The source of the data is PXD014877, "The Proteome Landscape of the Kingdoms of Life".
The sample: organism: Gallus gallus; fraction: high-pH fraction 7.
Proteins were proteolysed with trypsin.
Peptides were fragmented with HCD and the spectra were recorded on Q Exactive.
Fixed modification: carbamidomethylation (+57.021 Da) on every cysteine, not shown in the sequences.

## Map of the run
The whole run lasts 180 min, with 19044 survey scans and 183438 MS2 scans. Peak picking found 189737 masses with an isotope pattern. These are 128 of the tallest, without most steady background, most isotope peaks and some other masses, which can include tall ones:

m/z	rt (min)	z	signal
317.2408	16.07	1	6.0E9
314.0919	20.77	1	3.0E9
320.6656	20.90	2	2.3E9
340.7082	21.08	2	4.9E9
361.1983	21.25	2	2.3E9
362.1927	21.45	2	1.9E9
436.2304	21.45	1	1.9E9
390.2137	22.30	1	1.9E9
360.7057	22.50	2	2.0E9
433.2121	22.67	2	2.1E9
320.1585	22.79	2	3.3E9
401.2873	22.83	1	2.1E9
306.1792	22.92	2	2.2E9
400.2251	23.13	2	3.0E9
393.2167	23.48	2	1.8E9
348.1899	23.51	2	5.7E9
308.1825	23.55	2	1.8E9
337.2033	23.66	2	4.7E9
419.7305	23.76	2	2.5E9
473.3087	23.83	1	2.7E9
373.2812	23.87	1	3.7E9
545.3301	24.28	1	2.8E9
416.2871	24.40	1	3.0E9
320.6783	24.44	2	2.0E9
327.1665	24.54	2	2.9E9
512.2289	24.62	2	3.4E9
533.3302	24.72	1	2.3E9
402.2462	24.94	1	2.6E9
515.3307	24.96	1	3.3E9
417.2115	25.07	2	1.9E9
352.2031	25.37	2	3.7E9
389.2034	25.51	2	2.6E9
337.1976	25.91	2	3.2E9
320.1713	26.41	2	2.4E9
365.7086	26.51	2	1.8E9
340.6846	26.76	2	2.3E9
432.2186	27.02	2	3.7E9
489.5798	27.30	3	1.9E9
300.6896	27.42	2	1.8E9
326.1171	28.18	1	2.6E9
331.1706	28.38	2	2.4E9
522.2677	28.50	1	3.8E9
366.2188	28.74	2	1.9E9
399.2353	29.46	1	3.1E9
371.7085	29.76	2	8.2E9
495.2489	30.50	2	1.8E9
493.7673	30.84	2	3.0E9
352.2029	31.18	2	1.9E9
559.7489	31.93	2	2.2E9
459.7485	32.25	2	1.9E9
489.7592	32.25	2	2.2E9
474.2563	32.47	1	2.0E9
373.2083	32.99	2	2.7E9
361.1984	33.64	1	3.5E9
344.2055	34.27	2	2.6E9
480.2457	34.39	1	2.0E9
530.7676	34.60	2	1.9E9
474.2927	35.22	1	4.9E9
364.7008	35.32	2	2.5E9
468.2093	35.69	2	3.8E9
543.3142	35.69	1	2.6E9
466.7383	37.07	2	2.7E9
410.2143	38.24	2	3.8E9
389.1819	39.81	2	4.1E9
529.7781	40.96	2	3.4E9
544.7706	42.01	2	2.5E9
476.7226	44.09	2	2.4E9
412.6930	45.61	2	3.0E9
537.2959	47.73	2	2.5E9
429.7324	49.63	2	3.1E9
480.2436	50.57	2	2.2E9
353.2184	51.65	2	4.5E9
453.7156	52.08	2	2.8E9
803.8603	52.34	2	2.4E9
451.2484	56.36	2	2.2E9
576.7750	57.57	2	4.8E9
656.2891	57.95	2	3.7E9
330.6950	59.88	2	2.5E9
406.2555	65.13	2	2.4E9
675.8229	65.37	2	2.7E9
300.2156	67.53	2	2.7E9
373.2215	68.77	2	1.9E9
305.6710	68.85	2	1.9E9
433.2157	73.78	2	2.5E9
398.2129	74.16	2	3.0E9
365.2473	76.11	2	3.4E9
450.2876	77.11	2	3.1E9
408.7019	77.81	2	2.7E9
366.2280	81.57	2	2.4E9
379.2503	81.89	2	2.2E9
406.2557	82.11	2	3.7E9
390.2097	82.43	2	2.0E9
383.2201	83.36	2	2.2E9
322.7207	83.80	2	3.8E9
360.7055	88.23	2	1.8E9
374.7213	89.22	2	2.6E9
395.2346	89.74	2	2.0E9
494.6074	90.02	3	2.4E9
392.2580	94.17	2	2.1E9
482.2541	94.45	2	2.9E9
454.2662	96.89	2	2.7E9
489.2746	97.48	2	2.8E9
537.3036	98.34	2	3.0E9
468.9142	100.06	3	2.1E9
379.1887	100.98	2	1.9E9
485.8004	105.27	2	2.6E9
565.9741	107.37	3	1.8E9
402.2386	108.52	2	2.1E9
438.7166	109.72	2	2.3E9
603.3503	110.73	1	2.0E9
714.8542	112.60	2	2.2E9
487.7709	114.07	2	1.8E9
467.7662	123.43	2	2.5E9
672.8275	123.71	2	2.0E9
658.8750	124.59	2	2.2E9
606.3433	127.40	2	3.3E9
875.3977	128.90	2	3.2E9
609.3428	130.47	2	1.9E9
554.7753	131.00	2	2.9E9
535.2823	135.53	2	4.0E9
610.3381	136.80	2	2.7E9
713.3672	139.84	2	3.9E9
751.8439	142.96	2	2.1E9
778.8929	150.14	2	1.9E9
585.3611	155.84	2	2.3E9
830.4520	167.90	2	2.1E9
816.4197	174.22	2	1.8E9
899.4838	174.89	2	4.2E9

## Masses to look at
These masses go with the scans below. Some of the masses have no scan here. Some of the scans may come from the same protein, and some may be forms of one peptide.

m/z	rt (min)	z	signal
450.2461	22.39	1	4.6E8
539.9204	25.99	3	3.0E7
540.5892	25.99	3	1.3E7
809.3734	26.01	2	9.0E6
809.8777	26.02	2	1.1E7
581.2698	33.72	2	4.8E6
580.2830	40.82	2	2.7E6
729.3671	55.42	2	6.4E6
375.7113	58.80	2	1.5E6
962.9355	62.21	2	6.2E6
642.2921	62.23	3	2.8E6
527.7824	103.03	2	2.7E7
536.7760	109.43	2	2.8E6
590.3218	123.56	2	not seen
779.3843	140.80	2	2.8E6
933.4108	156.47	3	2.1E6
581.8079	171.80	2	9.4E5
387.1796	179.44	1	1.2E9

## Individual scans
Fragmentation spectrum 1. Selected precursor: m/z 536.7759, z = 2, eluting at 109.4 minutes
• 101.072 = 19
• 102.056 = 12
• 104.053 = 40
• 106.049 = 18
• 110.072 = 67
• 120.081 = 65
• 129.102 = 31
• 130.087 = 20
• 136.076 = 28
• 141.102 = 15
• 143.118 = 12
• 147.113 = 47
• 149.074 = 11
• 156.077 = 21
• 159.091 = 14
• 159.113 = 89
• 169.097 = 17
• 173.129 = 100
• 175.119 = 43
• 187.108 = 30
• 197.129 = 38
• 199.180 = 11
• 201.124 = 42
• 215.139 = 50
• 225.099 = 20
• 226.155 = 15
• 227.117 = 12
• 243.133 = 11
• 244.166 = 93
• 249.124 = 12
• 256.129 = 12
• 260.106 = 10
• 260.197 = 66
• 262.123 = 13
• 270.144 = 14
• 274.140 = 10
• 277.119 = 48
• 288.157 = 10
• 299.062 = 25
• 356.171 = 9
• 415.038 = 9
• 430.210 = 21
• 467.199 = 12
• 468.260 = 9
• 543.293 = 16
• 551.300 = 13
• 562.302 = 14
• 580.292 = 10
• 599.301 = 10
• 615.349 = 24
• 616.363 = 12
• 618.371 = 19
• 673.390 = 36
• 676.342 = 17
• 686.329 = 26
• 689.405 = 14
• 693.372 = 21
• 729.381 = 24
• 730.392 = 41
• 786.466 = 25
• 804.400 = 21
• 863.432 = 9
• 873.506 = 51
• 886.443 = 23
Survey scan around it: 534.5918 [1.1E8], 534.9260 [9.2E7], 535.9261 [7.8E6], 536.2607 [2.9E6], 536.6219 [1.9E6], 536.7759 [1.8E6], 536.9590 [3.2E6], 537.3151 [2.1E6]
Matched peaks:
- 156.08: y1
- 227.12: y2
- 468.26: y4
- 599.30: y5
- 686.33: y6
- 886.44: y8
- 187.11: b2
- 274.14: b3
- 169.10: b2-H2O
- 256.13: b3-H2O
- 159.11: a2
- 270.14: SLS-H2O internal
- 288.16: SLS internal
- 101.07: imm. Q
- 104.05: imm. M
- 110.07: imm. H
Peptide matches:
- SVSLSMLQAH	90%

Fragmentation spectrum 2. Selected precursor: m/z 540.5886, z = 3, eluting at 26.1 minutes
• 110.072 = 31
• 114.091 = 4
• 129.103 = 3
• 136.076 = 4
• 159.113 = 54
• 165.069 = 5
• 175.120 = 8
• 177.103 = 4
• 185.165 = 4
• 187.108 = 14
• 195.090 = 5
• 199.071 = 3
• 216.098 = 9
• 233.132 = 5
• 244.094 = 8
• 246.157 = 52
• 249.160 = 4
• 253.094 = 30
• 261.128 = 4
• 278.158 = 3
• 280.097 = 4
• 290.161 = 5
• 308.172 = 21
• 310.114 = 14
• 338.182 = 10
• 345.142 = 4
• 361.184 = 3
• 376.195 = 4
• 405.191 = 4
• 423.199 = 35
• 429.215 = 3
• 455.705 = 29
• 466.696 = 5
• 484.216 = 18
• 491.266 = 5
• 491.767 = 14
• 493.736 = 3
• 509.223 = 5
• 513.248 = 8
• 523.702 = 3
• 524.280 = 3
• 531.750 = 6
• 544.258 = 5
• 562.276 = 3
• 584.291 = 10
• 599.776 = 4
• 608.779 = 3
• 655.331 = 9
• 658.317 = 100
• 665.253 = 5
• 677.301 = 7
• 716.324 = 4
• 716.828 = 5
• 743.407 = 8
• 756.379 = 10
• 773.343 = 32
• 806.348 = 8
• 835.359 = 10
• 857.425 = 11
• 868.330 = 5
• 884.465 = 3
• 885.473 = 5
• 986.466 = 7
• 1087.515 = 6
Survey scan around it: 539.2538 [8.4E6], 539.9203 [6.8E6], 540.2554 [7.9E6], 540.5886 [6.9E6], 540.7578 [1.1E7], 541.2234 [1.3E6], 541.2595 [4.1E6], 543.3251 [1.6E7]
Matched peaks:
- 175.12: y1
- 376.20: y3
- 513.25: y4
- 584.29: y5
- 655.33: y6
- 756.38: y7
- 857.43: y8
- 429.22: y8++
- 986.47: y9
- 493.74: y9++
- 1087.52: y10
- 544.26: y10++
- 608.78: y11++
- 716.32: y13++
- 187.11: b2
- 599.78: y11-H2O++
- 159.11: a2
- 345.14: TNE internal
- 110.07: imm. H
- 716.83: y13++ isotope
Peptide matches:
- SVTNETETTAAHNSR as its M+2 isotope	99%

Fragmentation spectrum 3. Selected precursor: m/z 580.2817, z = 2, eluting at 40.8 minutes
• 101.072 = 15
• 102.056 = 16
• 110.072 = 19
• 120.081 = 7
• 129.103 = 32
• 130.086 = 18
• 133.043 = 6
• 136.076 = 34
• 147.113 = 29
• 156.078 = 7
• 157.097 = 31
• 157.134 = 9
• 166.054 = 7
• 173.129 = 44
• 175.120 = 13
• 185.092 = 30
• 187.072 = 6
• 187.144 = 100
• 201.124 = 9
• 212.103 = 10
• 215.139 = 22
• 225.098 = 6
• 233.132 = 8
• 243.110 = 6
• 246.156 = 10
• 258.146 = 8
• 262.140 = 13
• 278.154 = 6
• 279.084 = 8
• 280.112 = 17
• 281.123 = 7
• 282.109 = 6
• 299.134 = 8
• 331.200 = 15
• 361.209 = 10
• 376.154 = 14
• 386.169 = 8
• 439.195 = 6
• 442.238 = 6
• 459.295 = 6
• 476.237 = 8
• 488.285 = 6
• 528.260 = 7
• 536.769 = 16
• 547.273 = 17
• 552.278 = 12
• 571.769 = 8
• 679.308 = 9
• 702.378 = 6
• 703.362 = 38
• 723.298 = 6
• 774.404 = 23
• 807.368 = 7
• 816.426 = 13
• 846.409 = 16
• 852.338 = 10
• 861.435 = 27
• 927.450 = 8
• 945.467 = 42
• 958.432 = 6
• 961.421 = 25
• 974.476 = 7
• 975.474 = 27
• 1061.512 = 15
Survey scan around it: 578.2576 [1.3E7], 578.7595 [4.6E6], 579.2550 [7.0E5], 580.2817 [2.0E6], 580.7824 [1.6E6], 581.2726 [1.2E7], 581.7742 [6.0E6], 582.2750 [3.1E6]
Matched peaks:
- 147.11: y1
- 262.14: y2
- 361.21: y3
- 476.24: y4
- 547.27: y5
- 703.36: y7
- 774.40: y8
- 861.44: y9
- 975.47: y10
- 536.77: y11++
- 185.09: b2
- 299.13: b3
- 386.17: b4
- 129.10: y1-H2O
- 130.09: y1-NH3
- 528.26: y11-NH3++
- 281.12: b3-H2O
- 282.11: b3-NH3
- 439.20: b5-H2O
- 157.10: a2
- 571.77: precursor-NH3++
Peptide matches:
- SPNSAGVADVDK	99%

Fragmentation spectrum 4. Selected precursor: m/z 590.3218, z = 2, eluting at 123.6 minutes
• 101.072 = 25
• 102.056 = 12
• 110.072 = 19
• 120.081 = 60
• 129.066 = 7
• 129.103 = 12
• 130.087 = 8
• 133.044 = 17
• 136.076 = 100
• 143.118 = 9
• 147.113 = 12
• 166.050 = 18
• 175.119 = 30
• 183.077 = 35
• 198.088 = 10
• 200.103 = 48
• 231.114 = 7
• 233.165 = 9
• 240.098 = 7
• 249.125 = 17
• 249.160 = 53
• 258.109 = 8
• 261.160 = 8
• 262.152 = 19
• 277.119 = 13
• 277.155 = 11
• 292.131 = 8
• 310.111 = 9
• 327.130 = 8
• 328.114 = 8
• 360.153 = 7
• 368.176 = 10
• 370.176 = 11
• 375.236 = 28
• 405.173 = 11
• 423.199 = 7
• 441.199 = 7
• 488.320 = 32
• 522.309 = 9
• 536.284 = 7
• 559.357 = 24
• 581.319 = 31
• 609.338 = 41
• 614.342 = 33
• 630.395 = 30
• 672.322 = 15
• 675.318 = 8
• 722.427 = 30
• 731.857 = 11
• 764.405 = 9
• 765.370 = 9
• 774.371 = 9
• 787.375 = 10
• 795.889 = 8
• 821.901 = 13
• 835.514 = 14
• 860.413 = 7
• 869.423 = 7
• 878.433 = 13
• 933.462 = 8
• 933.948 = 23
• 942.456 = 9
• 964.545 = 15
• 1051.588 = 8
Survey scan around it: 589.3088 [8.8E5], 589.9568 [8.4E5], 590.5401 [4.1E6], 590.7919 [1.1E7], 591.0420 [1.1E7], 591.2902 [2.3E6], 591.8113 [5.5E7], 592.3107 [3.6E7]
Matched peaks:
- 175.12: y1
- 522.31: y4
- 609.34: y5
- 722.43: y6
- 835.51: y7
- 964.55: y8
- 1051.59: y9
- 198.09: b2-H2O
- 327.13: b3-H2O
- 328.11: b3-NH3
- 441.20: b4-NH3
- 101.07: a1
- 581.32: precursor-H2O++
- 102.06: imm. E
- 136.08: imm. Y
Peptide matches:
- QSELLSYIAR	99%

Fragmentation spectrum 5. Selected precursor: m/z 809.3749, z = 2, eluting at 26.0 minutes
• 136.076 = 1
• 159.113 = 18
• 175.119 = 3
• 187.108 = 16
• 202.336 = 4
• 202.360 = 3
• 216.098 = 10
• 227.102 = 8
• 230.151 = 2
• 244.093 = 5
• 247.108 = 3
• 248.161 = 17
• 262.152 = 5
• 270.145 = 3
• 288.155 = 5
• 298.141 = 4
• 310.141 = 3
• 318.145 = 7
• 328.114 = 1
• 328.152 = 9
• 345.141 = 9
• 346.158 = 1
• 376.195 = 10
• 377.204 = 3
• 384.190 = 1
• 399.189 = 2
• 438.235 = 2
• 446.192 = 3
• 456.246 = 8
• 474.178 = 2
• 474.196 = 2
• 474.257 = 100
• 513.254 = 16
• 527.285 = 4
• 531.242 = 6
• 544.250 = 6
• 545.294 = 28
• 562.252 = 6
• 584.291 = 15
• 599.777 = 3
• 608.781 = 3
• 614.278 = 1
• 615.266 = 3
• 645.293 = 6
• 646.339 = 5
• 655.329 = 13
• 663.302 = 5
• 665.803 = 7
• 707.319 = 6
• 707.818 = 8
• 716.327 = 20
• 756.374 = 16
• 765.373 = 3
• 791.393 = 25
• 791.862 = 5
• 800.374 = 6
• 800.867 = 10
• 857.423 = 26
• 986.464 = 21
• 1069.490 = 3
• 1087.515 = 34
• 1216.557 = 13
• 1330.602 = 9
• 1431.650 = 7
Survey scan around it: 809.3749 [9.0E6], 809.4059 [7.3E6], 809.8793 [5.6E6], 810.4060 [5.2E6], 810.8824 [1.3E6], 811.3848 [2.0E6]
Matched peaks:
- 175.12: y1
- 262.15: y2
- 376.20: y3
- 513.25: y4
- 584.29: y5
- 655.33: y6
- 756.37: y7
- 857.42: y8
- 986.46: y9
- 1087.52: y10
- 1216.56: y11
- 608.78: y11++
- 1330.60: y12
- 665.80: y12++
- 1431.65: y13
- 716.33: y13++
- 187.11: b2
- 288.16: b3
- 531.24: b5
- 599.78: y11-H2O++
- 707.32: y13-H2O++
- 707.82: y13-NH3++
- 270.15: b3-H2O
- 384.19: b4-H2O
- 614.28: b6-H2O
- 615.27: b6-NH3
- 159.11: a2
- 800.37: precursor-H2O++
- 800.87: precursor-NH3++
- 216.10: TN internal
- 244.09: NE internal
- 345.14: TNE internal
- 446.19: TNET internal
Peptide matches:
- SVTNETETTAAHNSR	99%

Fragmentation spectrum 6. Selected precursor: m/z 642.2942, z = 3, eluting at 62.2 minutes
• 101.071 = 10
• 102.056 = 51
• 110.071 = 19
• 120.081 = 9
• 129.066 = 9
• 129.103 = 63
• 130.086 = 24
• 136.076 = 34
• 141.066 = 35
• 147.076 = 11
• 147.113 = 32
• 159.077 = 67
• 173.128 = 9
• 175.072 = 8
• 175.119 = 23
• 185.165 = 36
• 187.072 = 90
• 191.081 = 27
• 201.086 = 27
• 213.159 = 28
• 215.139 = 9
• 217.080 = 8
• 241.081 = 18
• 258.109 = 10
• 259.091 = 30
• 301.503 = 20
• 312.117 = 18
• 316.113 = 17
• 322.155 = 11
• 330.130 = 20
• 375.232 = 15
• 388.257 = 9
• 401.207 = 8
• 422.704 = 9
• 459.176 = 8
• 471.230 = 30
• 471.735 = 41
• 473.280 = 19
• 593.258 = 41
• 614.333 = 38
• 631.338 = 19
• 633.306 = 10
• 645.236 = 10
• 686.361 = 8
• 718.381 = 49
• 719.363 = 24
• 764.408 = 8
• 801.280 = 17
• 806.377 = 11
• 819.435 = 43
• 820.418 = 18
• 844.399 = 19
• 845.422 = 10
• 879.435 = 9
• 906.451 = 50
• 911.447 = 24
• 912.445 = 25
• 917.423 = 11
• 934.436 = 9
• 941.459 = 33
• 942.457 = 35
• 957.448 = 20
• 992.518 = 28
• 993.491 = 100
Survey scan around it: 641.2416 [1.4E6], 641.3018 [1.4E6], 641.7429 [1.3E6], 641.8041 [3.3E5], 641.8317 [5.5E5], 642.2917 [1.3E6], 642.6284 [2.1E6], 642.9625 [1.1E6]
Matched peaks:
- 147.11: y1
- 388.26: y3
- 631.34: y5
- 718.38: y6
- 819.44: y7
- 906.45: y8
- 993.49: y9
- 934.44: y17++
- 187.07: b2
- 316.11: b3
- 645.24: b6
- 129.10: y1-H2O
- 130.09: y1-NH3
- 401.21: y7-H2O++
- 801.28: b8-H2O
- 159.08: a2
- 312.12: EEA-H2O internal
- 330.13: EEA internal
- 459.18: EEEA internal
- 101.07: imm. Q
- 102.06: imm. E
Peptide matches:
- GEEEAESSISSTSNEQLK	99%

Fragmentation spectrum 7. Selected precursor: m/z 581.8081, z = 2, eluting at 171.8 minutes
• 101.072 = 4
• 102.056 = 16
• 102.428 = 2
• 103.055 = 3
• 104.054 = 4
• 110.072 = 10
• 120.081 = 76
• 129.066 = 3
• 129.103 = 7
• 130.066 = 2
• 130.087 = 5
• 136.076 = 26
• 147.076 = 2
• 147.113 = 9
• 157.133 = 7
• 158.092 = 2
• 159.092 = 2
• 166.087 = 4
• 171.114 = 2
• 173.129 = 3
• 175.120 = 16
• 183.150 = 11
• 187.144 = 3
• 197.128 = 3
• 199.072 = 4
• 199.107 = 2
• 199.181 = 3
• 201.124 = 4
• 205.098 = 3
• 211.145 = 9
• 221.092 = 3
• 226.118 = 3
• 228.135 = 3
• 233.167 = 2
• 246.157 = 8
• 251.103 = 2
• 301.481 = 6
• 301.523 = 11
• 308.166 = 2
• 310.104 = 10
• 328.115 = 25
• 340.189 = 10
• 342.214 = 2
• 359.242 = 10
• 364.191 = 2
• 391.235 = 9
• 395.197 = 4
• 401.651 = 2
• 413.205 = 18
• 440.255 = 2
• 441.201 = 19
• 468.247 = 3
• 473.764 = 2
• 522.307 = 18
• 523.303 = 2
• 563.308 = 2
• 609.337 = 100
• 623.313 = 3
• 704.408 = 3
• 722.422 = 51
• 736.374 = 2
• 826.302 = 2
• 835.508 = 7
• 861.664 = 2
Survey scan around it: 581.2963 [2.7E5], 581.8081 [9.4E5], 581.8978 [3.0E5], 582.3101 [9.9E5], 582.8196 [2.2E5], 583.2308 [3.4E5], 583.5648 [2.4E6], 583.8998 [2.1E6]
Compared with scan 4, the neutral mass is about 17.03 Da lighter. Recurring here: scan 4's y1, y4, y5, y6 and y7.
Matched peaks:
- 175.12: y1
- 246.16: y2
- 359.24: y3
- 522.31: y4
- 609.34: y5
- 722.42: y6
- 835.51: y7
- 199.07: b2
- 328.12: b3
- 441.20: b4
- 158.09: y1-NH3
- 342.21: y3-NH3
- 704.41: y6-H2O
- 310.10: b3-H2O
- 413.21: a4
- 173.13: LS-CO internal
- 201.12: LS internal
- 251.10: SY internal
- 101.07: imm. Q
- 102.06: imm. E
- 136.08: imm. Y
Peptide matches:
- [-17.0265]-QSELLSYIAR	99%

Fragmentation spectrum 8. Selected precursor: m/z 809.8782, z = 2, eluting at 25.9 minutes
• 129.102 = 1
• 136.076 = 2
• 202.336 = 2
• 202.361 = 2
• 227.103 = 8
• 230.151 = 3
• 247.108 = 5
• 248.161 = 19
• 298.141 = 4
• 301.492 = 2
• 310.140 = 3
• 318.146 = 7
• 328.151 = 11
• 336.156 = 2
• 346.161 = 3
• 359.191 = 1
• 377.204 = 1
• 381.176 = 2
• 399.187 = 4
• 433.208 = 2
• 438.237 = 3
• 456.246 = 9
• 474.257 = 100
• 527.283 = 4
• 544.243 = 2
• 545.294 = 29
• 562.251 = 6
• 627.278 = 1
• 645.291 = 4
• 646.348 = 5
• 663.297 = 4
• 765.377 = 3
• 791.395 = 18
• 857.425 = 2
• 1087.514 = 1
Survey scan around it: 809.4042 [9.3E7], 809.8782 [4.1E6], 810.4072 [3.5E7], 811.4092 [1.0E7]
Matched peaks:
- 857.43: y8
- 1087.51: y10
Peptide matches:
- SVTNETETTAAHNSR as its M+1 isotope	60%
- KMEQQRQQEEER	10%
- another sequence or form	30%
More than one sequence is compatible with the scan.

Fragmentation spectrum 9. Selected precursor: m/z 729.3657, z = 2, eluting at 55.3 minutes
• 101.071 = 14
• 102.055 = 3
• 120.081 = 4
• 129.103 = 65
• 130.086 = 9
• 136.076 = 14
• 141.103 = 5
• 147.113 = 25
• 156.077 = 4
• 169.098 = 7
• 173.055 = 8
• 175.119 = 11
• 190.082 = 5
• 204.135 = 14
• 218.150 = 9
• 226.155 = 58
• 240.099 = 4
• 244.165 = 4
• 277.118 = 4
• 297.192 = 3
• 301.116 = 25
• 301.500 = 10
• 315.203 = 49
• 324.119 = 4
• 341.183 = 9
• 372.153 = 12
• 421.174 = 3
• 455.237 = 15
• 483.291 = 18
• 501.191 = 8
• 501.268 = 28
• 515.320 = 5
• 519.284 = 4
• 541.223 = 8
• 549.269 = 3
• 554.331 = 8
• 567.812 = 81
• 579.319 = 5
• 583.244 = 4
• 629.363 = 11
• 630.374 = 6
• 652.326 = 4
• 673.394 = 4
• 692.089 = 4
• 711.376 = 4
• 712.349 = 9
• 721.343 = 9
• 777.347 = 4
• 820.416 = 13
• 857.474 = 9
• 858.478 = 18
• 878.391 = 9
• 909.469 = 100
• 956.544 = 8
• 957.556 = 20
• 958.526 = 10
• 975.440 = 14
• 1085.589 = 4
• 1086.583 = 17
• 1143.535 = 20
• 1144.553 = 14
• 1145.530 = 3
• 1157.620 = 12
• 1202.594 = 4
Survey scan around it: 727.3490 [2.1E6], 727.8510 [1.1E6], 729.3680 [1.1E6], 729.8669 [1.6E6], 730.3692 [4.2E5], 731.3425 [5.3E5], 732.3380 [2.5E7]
Matched peaks:
- 147.11: y1
- 218.15: y2
- 315.20: y3
- 483.29: y5
- 554.33: y6
- 909.47: y9
- 455.24: y9++
- 519.28: y10++
- 567.81: y11++
- 324.12: b3
- 421.17: b4
- 549.27: b5
- 975.44: b9
- 1143.54: b11
- 129.10: y1-H2O
- 130.09: y1-NH3
- 297.19: y3-H2O
- 141.10: AP-CO internal
- 169.10: AP internal
- 226.16: PK internal
- 341.18: DPK internal
- 101.07: imm. Q
- 102.06: imm. E
Peptide matches:
- [-17.0265]-QPDPKPEEAPAPAK	99%

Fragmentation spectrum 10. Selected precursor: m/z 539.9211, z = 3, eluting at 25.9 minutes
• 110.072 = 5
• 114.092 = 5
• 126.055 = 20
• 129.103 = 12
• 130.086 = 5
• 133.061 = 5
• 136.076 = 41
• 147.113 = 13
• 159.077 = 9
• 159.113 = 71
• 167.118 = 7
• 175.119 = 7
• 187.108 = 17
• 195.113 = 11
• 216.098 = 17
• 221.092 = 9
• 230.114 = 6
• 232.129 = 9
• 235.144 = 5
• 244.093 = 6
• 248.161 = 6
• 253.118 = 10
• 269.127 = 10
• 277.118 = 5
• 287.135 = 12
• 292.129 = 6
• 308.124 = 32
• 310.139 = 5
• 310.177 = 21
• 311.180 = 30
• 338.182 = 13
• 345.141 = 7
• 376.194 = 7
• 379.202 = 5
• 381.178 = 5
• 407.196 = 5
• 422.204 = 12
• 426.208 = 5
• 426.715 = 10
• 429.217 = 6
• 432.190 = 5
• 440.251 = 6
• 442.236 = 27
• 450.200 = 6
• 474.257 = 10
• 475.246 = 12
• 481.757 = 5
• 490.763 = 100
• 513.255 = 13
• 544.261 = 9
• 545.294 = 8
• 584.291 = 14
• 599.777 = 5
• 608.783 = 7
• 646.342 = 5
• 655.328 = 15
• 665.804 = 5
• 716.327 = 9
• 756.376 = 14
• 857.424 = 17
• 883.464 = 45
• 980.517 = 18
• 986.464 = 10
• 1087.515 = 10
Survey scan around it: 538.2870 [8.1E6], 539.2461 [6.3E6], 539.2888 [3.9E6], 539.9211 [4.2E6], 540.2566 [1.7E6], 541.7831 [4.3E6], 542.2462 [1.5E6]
Same neutral mass as scan 5, in a different charge state and at about the same time. Shared peaks include that scan's y6, y7, y8, y9, y10, y11++, y12++ and y13++.
Matched peaks:
- 175.12: y1
- 376.19: y3
- 513.26: y4
- 584.29: y5
- 655.33: y6
- 756.38: y7
- 857.42: y8
- 429.22: y8++
- 986.46: y9
- 1087.52: y10
- 544.26: y10++
- 608.78: y11++
- 665.80: y12++
- 716.33: y13++
- 187.11: b2
- 599.78: y11-H2O++
- 159.11: a2
- 345.14: TNE internal
- 110.07: imm. H
Peptide matches:
- SVTNETETTAAHNSR	99%

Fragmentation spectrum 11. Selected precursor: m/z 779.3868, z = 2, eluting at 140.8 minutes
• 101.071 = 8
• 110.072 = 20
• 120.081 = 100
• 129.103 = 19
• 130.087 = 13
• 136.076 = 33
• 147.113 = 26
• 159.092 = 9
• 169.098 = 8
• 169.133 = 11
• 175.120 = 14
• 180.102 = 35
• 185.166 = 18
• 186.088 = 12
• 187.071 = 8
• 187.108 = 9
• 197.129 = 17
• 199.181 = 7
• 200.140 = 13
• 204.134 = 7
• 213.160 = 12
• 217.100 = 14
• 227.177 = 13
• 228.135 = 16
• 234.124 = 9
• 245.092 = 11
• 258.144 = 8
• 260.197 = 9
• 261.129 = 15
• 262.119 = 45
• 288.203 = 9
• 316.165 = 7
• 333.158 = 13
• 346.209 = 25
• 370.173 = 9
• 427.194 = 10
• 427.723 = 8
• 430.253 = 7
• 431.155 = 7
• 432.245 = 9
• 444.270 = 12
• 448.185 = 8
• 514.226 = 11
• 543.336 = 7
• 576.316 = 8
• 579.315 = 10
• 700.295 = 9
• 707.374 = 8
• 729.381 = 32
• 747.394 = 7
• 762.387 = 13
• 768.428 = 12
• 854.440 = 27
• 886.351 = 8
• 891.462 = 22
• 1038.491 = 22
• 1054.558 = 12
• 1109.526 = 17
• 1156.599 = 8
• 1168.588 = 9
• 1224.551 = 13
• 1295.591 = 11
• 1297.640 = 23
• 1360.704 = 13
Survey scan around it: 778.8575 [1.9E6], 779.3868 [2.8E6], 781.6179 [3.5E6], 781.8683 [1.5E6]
Matched peaks:
- 147.11: y1
- 260.20: y2
- 432.25: y4
- 579.32: y5
- 707.37: y6
- 1054.56: y9
- 1297.64: y11
- 261.13: b2
- 129.10: y1-H2O
- 130.09: y1-NH3
- 197.13: b2-CH4SO
- 333.16: QFG internal
- 448.19: QFGD internal
- 101.07: imm. Q
- 120.08: imm. F
- 136.08: imm. Y
Peptide matches:
- LM[+15.9949]ENYLAQFGDIK	99%

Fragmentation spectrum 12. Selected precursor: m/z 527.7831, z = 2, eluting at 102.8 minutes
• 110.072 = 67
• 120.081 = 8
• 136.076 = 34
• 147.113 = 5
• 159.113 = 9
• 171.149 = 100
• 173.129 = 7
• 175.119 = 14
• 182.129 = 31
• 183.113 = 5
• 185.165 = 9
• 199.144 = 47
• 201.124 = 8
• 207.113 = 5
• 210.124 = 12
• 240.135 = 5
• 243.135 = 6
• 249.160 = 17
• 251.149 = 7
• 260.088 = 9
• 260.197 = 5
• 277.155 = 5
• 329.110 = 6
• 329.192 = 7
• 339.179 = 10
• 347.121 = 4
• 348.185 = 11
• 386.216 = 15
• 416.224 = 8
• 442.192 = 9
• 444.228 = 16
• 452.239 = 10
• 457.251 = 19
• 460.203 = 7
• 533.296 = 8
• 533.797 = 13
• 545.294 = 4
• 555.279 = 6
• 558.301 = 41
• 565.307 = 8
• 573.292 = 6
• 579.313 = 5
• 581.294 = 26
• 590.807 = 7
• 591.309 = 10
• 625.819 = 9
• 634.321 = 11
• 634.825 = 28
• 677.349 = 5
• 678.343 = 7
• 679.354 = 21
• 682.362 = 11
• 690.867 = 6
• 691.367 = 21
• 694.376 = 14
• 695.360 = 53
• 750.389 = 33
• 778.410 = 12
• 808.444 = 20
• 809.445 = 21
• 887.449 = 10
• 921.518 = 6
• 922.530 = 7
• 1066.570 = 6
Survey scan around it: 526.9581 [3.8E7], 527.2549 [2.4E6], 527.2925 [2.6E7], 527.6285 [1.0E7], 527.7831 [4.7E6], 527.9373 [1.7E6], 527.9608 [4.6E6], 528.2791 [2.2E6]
Compared with scan 11, this peptide measures about 503.21 Da lighter. Recurring here: scan 11's y1, y2 and y5.
Matched peaks:
- 147.11: y1
- 260.20: y2
- 579.31: y5
- 778.41: y7
- 277.16: b2
- 249.16: a2
- 120.08: imm. F
- 136.08: imm. Y
Peptide matches:
- YLAQFGDIK	70%
- YLAM[+15.9949]SIVNK	5%
- another sequence or form	25%
More than one sequence is compatible with the scan.

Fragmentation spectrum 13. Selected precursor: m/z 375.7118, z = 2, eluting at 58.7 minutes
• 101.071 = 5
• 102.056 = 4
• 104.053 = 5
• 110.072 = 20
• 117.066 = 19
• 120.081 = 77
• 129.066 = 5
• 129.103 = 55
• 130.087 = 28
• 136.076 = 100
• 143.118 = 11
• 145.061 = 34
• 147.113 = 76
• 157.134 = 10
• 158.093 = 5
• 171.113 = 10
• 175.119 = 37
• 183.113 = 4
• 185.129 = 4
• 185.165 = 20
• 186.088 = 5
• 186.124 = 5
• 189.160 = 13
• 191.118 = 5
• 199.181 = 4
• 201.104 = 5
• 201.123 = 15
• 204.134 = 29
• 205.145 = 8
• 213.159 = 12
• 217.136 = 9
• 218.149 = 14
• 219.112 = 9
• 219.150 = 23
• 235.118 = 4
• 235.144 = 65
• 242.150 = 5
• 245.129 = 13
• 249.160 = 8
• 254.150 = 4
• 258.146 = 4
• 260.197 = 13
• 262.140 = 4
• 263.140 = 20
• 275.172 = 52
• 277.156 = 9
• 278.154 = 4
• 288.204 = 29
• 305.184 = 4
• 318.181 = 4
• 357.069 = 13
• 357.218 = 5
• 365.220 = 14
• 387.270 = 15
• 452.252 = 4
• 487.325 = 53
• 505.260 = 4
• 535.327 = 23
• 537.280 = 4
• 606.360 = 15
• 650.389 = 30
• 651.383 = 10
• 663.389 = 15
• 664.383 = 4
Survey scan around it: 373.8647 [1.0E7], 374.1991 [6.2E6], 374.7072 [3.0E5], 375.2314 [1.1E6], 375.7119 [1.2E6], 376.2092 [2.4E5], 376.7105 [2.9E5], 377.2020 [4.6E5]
Matched peaks:
- 147.11: y1
- 218.15: y2
- 365.22: y3
- 535.33: y5
- 606.36: y6
- 663.39: y7
- 145.06: b2
- 129.10: y1-H2O
- 130.09: y1-NH3
- 201.12: y2-NH3
- 117.07: a2
- 186.09: GAG internal
- 242.15: AGL internal
- 318.18: GLF internal
- 120.08: imm. F
Peptide matches:
- SGAGLFAK	90%

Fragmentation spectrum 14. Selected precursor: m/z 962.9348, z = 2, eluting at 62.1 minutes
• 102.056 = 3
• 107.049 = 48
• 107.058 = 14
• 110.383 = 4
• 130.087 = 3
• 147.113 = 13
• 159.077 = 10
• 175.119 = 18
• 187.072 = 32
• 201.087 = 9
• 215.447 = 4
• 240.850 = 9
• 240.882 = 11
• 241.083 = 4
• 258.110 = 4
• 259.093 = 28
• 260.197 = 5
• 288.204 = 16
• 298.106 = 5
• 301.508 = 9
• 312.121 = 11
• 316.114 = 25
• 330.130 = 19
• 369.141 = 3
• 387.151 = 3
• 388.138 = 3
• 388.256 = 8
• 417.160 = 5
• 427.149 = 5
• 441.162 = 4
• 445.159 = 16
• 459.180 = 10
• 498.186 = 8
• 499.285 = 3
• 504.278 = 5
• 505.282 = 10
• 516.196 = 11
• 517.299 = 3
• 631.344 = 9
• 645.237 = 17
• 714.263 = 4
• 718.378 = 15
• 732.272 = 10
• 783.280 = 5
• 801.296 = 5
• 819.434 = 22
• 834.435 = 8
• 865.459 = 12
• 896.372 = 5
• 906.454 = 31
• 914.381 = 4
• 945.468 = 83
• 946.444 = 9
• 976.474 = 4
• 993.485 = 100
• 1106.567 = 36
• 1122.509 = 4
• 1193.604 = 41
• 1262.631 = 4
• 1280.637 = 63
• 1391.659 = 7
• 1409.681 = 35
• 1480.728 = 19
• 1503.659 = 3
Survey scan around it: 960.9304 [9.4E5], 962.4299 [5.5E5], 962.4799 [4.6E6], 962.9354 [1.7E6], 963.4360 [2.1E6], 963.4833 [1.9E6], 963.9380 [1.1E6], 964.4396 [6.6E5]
The same neutral mass as scan 6, in a different charge state and at about the same time. The peaks in common include scan 6's b3, b6, y1, y3, y5, y6, y8 and y9.
Matched peaks:
- 147.11: y1
- 260.20: y2
- 388.26: y3
- 517.30: y4
- 631.34: y5
- 718.38: y6
- 906.45: y8
- 993.49: y9
- 1106.57: y10
- 1193.60: y11
- 1280.64: y12
- 1409.68: y13
- 1480.73: y14
- 187.07: b2
- 316.11: b3
- 445.16: b4
- 516.20: b5
- 645.24: b6
- 732.27: b7
- 130.09: y1-NH3
- 499.29: y4-H2O
- 1262.63: y12-H2O
- 1391.66: y13-H2O
- 298.11: b3-H2O
- 427.15: b4-H2O
- 498.19: b5-H2O
- 714.26: b7-H2O
- 801.30: b8-H2O
- 914.38: b9-H2O
- 159.08: a2
- 417.16: a4
- 201.09: EA internal
- 241.08: EE-H2O internal
- 258.11: EQ internal
- 259.09: EE internal
- 312.12: EEA-H2O internal
- 330.13: EEA internal
- 388.14: EEE internal
- 102.06: imm. E
Peptide matches:
- GEEEAESSISSTSNEQLK	99%

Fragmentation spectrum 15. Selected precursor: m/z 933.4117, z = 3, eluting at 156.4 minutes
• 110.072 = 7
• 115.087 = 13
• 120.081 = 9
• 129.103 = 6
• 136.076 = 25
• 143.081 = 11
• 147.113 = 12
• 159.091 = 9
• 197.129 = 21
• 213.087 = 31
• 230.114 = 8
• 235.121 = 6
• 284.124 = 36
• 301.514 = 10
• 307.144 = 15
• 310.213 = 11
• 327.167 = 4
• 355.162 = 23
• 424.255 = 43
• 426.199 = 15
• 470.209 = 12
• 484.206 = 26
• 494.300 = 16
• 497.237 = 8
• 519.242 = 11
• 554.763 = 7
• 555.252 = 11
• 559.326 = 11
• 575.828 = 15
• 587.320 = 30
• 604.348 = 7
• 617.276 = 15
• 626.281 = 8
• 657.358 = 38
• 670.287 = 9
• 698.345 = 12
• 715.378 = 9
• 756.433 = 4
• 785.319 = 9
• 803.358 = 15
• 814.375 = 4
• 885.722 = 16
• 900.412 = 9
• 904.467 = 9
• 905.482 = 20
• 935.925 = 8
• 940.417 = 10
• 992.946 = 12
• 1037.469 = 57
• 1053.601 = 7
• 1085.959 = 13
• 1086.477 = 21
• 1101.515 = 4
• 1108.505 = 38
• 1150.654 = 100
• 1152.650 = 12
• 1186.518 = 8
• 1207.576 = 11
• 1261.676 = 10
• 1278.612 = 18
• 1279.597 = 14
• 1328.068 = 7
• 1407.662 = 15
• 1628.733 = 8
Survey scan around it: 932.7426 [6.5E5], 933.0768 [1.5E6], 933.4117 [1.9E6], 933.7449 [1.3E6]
Matched peaks:
- 147.11: y1
- 307.14: y2
- 470.21: y3
- 617.28: y4
- 803.36: y5
- 940.42: y6
- 1037.47: y7
- 519.24: y7++
- 1108.51: y8
- 554.76: y8++
- 1207.58: y9
- 1278.61: y10
- 1407.66: y11
- 814.38: y13++
- 935.93: y16++
- 1086.48: y18++
- 1186.52: y20++
- 1328.07: y23++
- 885.72: y23+++
- 143.08: b2
- 355.16: b4
- 426.20: b5
- 497.24: b6
- 626.28: b7
- 129.10: y1-H2O
- 115.09: a2
- 327.17: a4
- 213.09: PD internal
- 235.12: PH internal
- 284.12: APD internal
- 484.21: PDAAE internal
- 670.29: PDAAEW internal
- 110.07: imm. H
- 120.08: imm. F
- 136.08: imm. Y
- 159.09: imm. W
Peptide matches:
- AAPDAAEWDAGN[+0.9840]GYEAVAPHWFYCK as its M+1 isotope	90%

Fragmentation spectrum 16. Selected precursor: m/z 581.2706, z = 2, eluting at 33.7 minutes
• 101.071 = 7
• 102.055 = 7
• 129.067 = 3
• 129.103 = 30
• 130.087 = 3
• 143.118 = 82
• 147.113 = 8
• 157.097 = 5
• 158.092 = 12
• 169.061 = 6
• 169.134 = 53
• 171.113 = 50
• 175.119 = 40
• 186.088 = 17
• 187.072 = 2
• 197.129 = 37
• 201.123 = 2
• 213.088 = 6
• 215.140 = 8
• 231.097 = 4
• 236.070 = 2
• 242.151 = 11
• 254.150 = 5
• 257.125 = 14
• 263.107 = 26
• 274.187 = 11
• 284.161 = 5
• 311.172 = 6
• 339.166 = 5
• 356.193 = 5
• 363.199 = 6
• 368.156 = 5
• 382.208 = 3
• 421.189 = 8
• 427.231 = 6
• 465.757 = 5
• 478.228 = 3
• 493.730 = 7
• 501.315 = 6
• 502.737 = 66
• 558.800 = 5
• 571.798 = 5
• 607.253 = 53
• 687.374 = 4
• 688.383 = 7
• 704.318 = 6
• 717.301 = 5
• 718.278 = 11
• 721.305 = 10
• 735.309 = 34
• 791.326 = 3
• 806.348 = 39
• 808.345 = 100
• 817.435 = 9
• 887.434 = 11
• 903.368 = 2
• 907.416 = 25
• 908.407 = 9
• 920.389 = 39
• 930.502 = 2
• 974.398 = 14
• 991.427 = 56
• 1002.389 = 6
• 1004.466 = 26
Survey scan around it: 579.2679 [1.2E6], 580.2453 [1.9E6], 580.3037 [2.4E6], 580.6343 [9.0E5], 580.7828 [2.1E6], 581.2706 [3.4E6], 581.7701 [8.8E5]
Matched peaks:
- 175.12: y1
- 421.19: y3
- 607.25: y5
- 735.31: y6
- 368.16: y6++
- 806.35: y7
- 920.39: y8
- 991.43: y9
- 171.11: b2
- 242.15: b3
- 356.19: b4
- 427.23: b5
- 158.09: y1-NH3
- 717.30: y6-H2O
- 718.28: y6-NH3
- 903.37: y8-NH3
- 974.40: y9-NH3
- 339.17: b4-NH3
- 143.12: a2
- 169.06: GE-H2O internal
- 186.09: AN internal
- 187.07: GE internal
- 257.13: ANA internal
- 101.07: imm. Q
- 102.06: imm. E
Peptide matches:
- AVANAQGEMDR	99%
Another precursor seems to contribute: GVPVSNEDSTR (2+), giving b2 157.10, b3 254.15, y3 363.20, y4 478.23, y7 808.35, y8 907.42, y9 1004.47

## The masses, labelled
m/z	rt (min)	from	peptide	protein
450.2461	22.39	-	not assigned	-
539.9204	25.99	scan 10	SVTNETETTAAHNSR	UEVLD
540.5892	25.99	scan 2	SVTNETETTAAHNSR as its M+2 isotope	UEVLD
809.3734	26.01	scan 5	SVTNETETTAAHNSR	UEVLD
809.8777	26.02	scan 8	SVTNETETTAAHNSR as its M+1 isotope (uncertain)	UEVLD, if the peptide is right
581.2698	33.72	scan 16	AVANAQGEMDR	ZMYND11
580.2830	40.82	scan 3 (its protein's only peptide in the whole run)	SPNSAGVADVDK	KIF1B (rests on one peptide)
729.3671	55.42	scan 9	[-17.0265]-QPDPKPEEAPAPAK	DDHD2
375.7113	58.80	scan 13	SGAGLFAK	BIN2
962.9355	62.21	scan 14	GEEEAESSISSTSNEQLK	ZMYND11
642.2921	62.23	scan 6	GEEEAESSISSTSNEQLK	ZMYND11
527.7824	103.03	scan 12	YLAQFGDIK (uncertain)	BIN2, if the peptide is right
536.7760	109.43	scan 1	SVSLSMLQAH	DDHD2
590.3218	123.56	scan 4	QSELLSYIAR	UEVLD
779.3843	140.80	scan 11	LM[+15.9949]ENYLAQFGDIK	BIN2
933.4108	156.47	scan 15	AAPDAAEWDAGN[+0.9840]GYEAVAPHWFYCK as its M+1 isotope	DDHD2
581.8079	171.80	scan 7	[-17.0265]-QSELLSYIAR	UEVLD
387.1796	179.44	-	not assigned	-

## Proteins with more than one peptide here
- Scans 1, 9 and 15: 3 peptides of DDHD domain containing 2 (DDHD2, A0A1D5P3Z3). These scans cover residues 14-38, 233-242 and 605-618 of its 690 residues.
- Scans 2, 4, 5, 7 and 10: 2 peptides of Tumor susceptibility 101 (UEVLD, A0A8V1A5C6). These scans cover residues 151-160 and 364-378 of its 484 residues. Scan 8 may belong here too.
- Scans 6, 14 and 16: 2 peptides of Zinc finger MYND domain-containing protein 11 (ZMYND11, A0A8V1A5I4). These scans cover residues 400-417 and 545-555 of its 631 residues.
- Scans 11 and 13: 2 peptides of Bridging integrator 2 (BIN2, Q5ZKL7). These scans cover residues 6-13 and 122-134 of its 476 residues. Scan 12 may belong here too.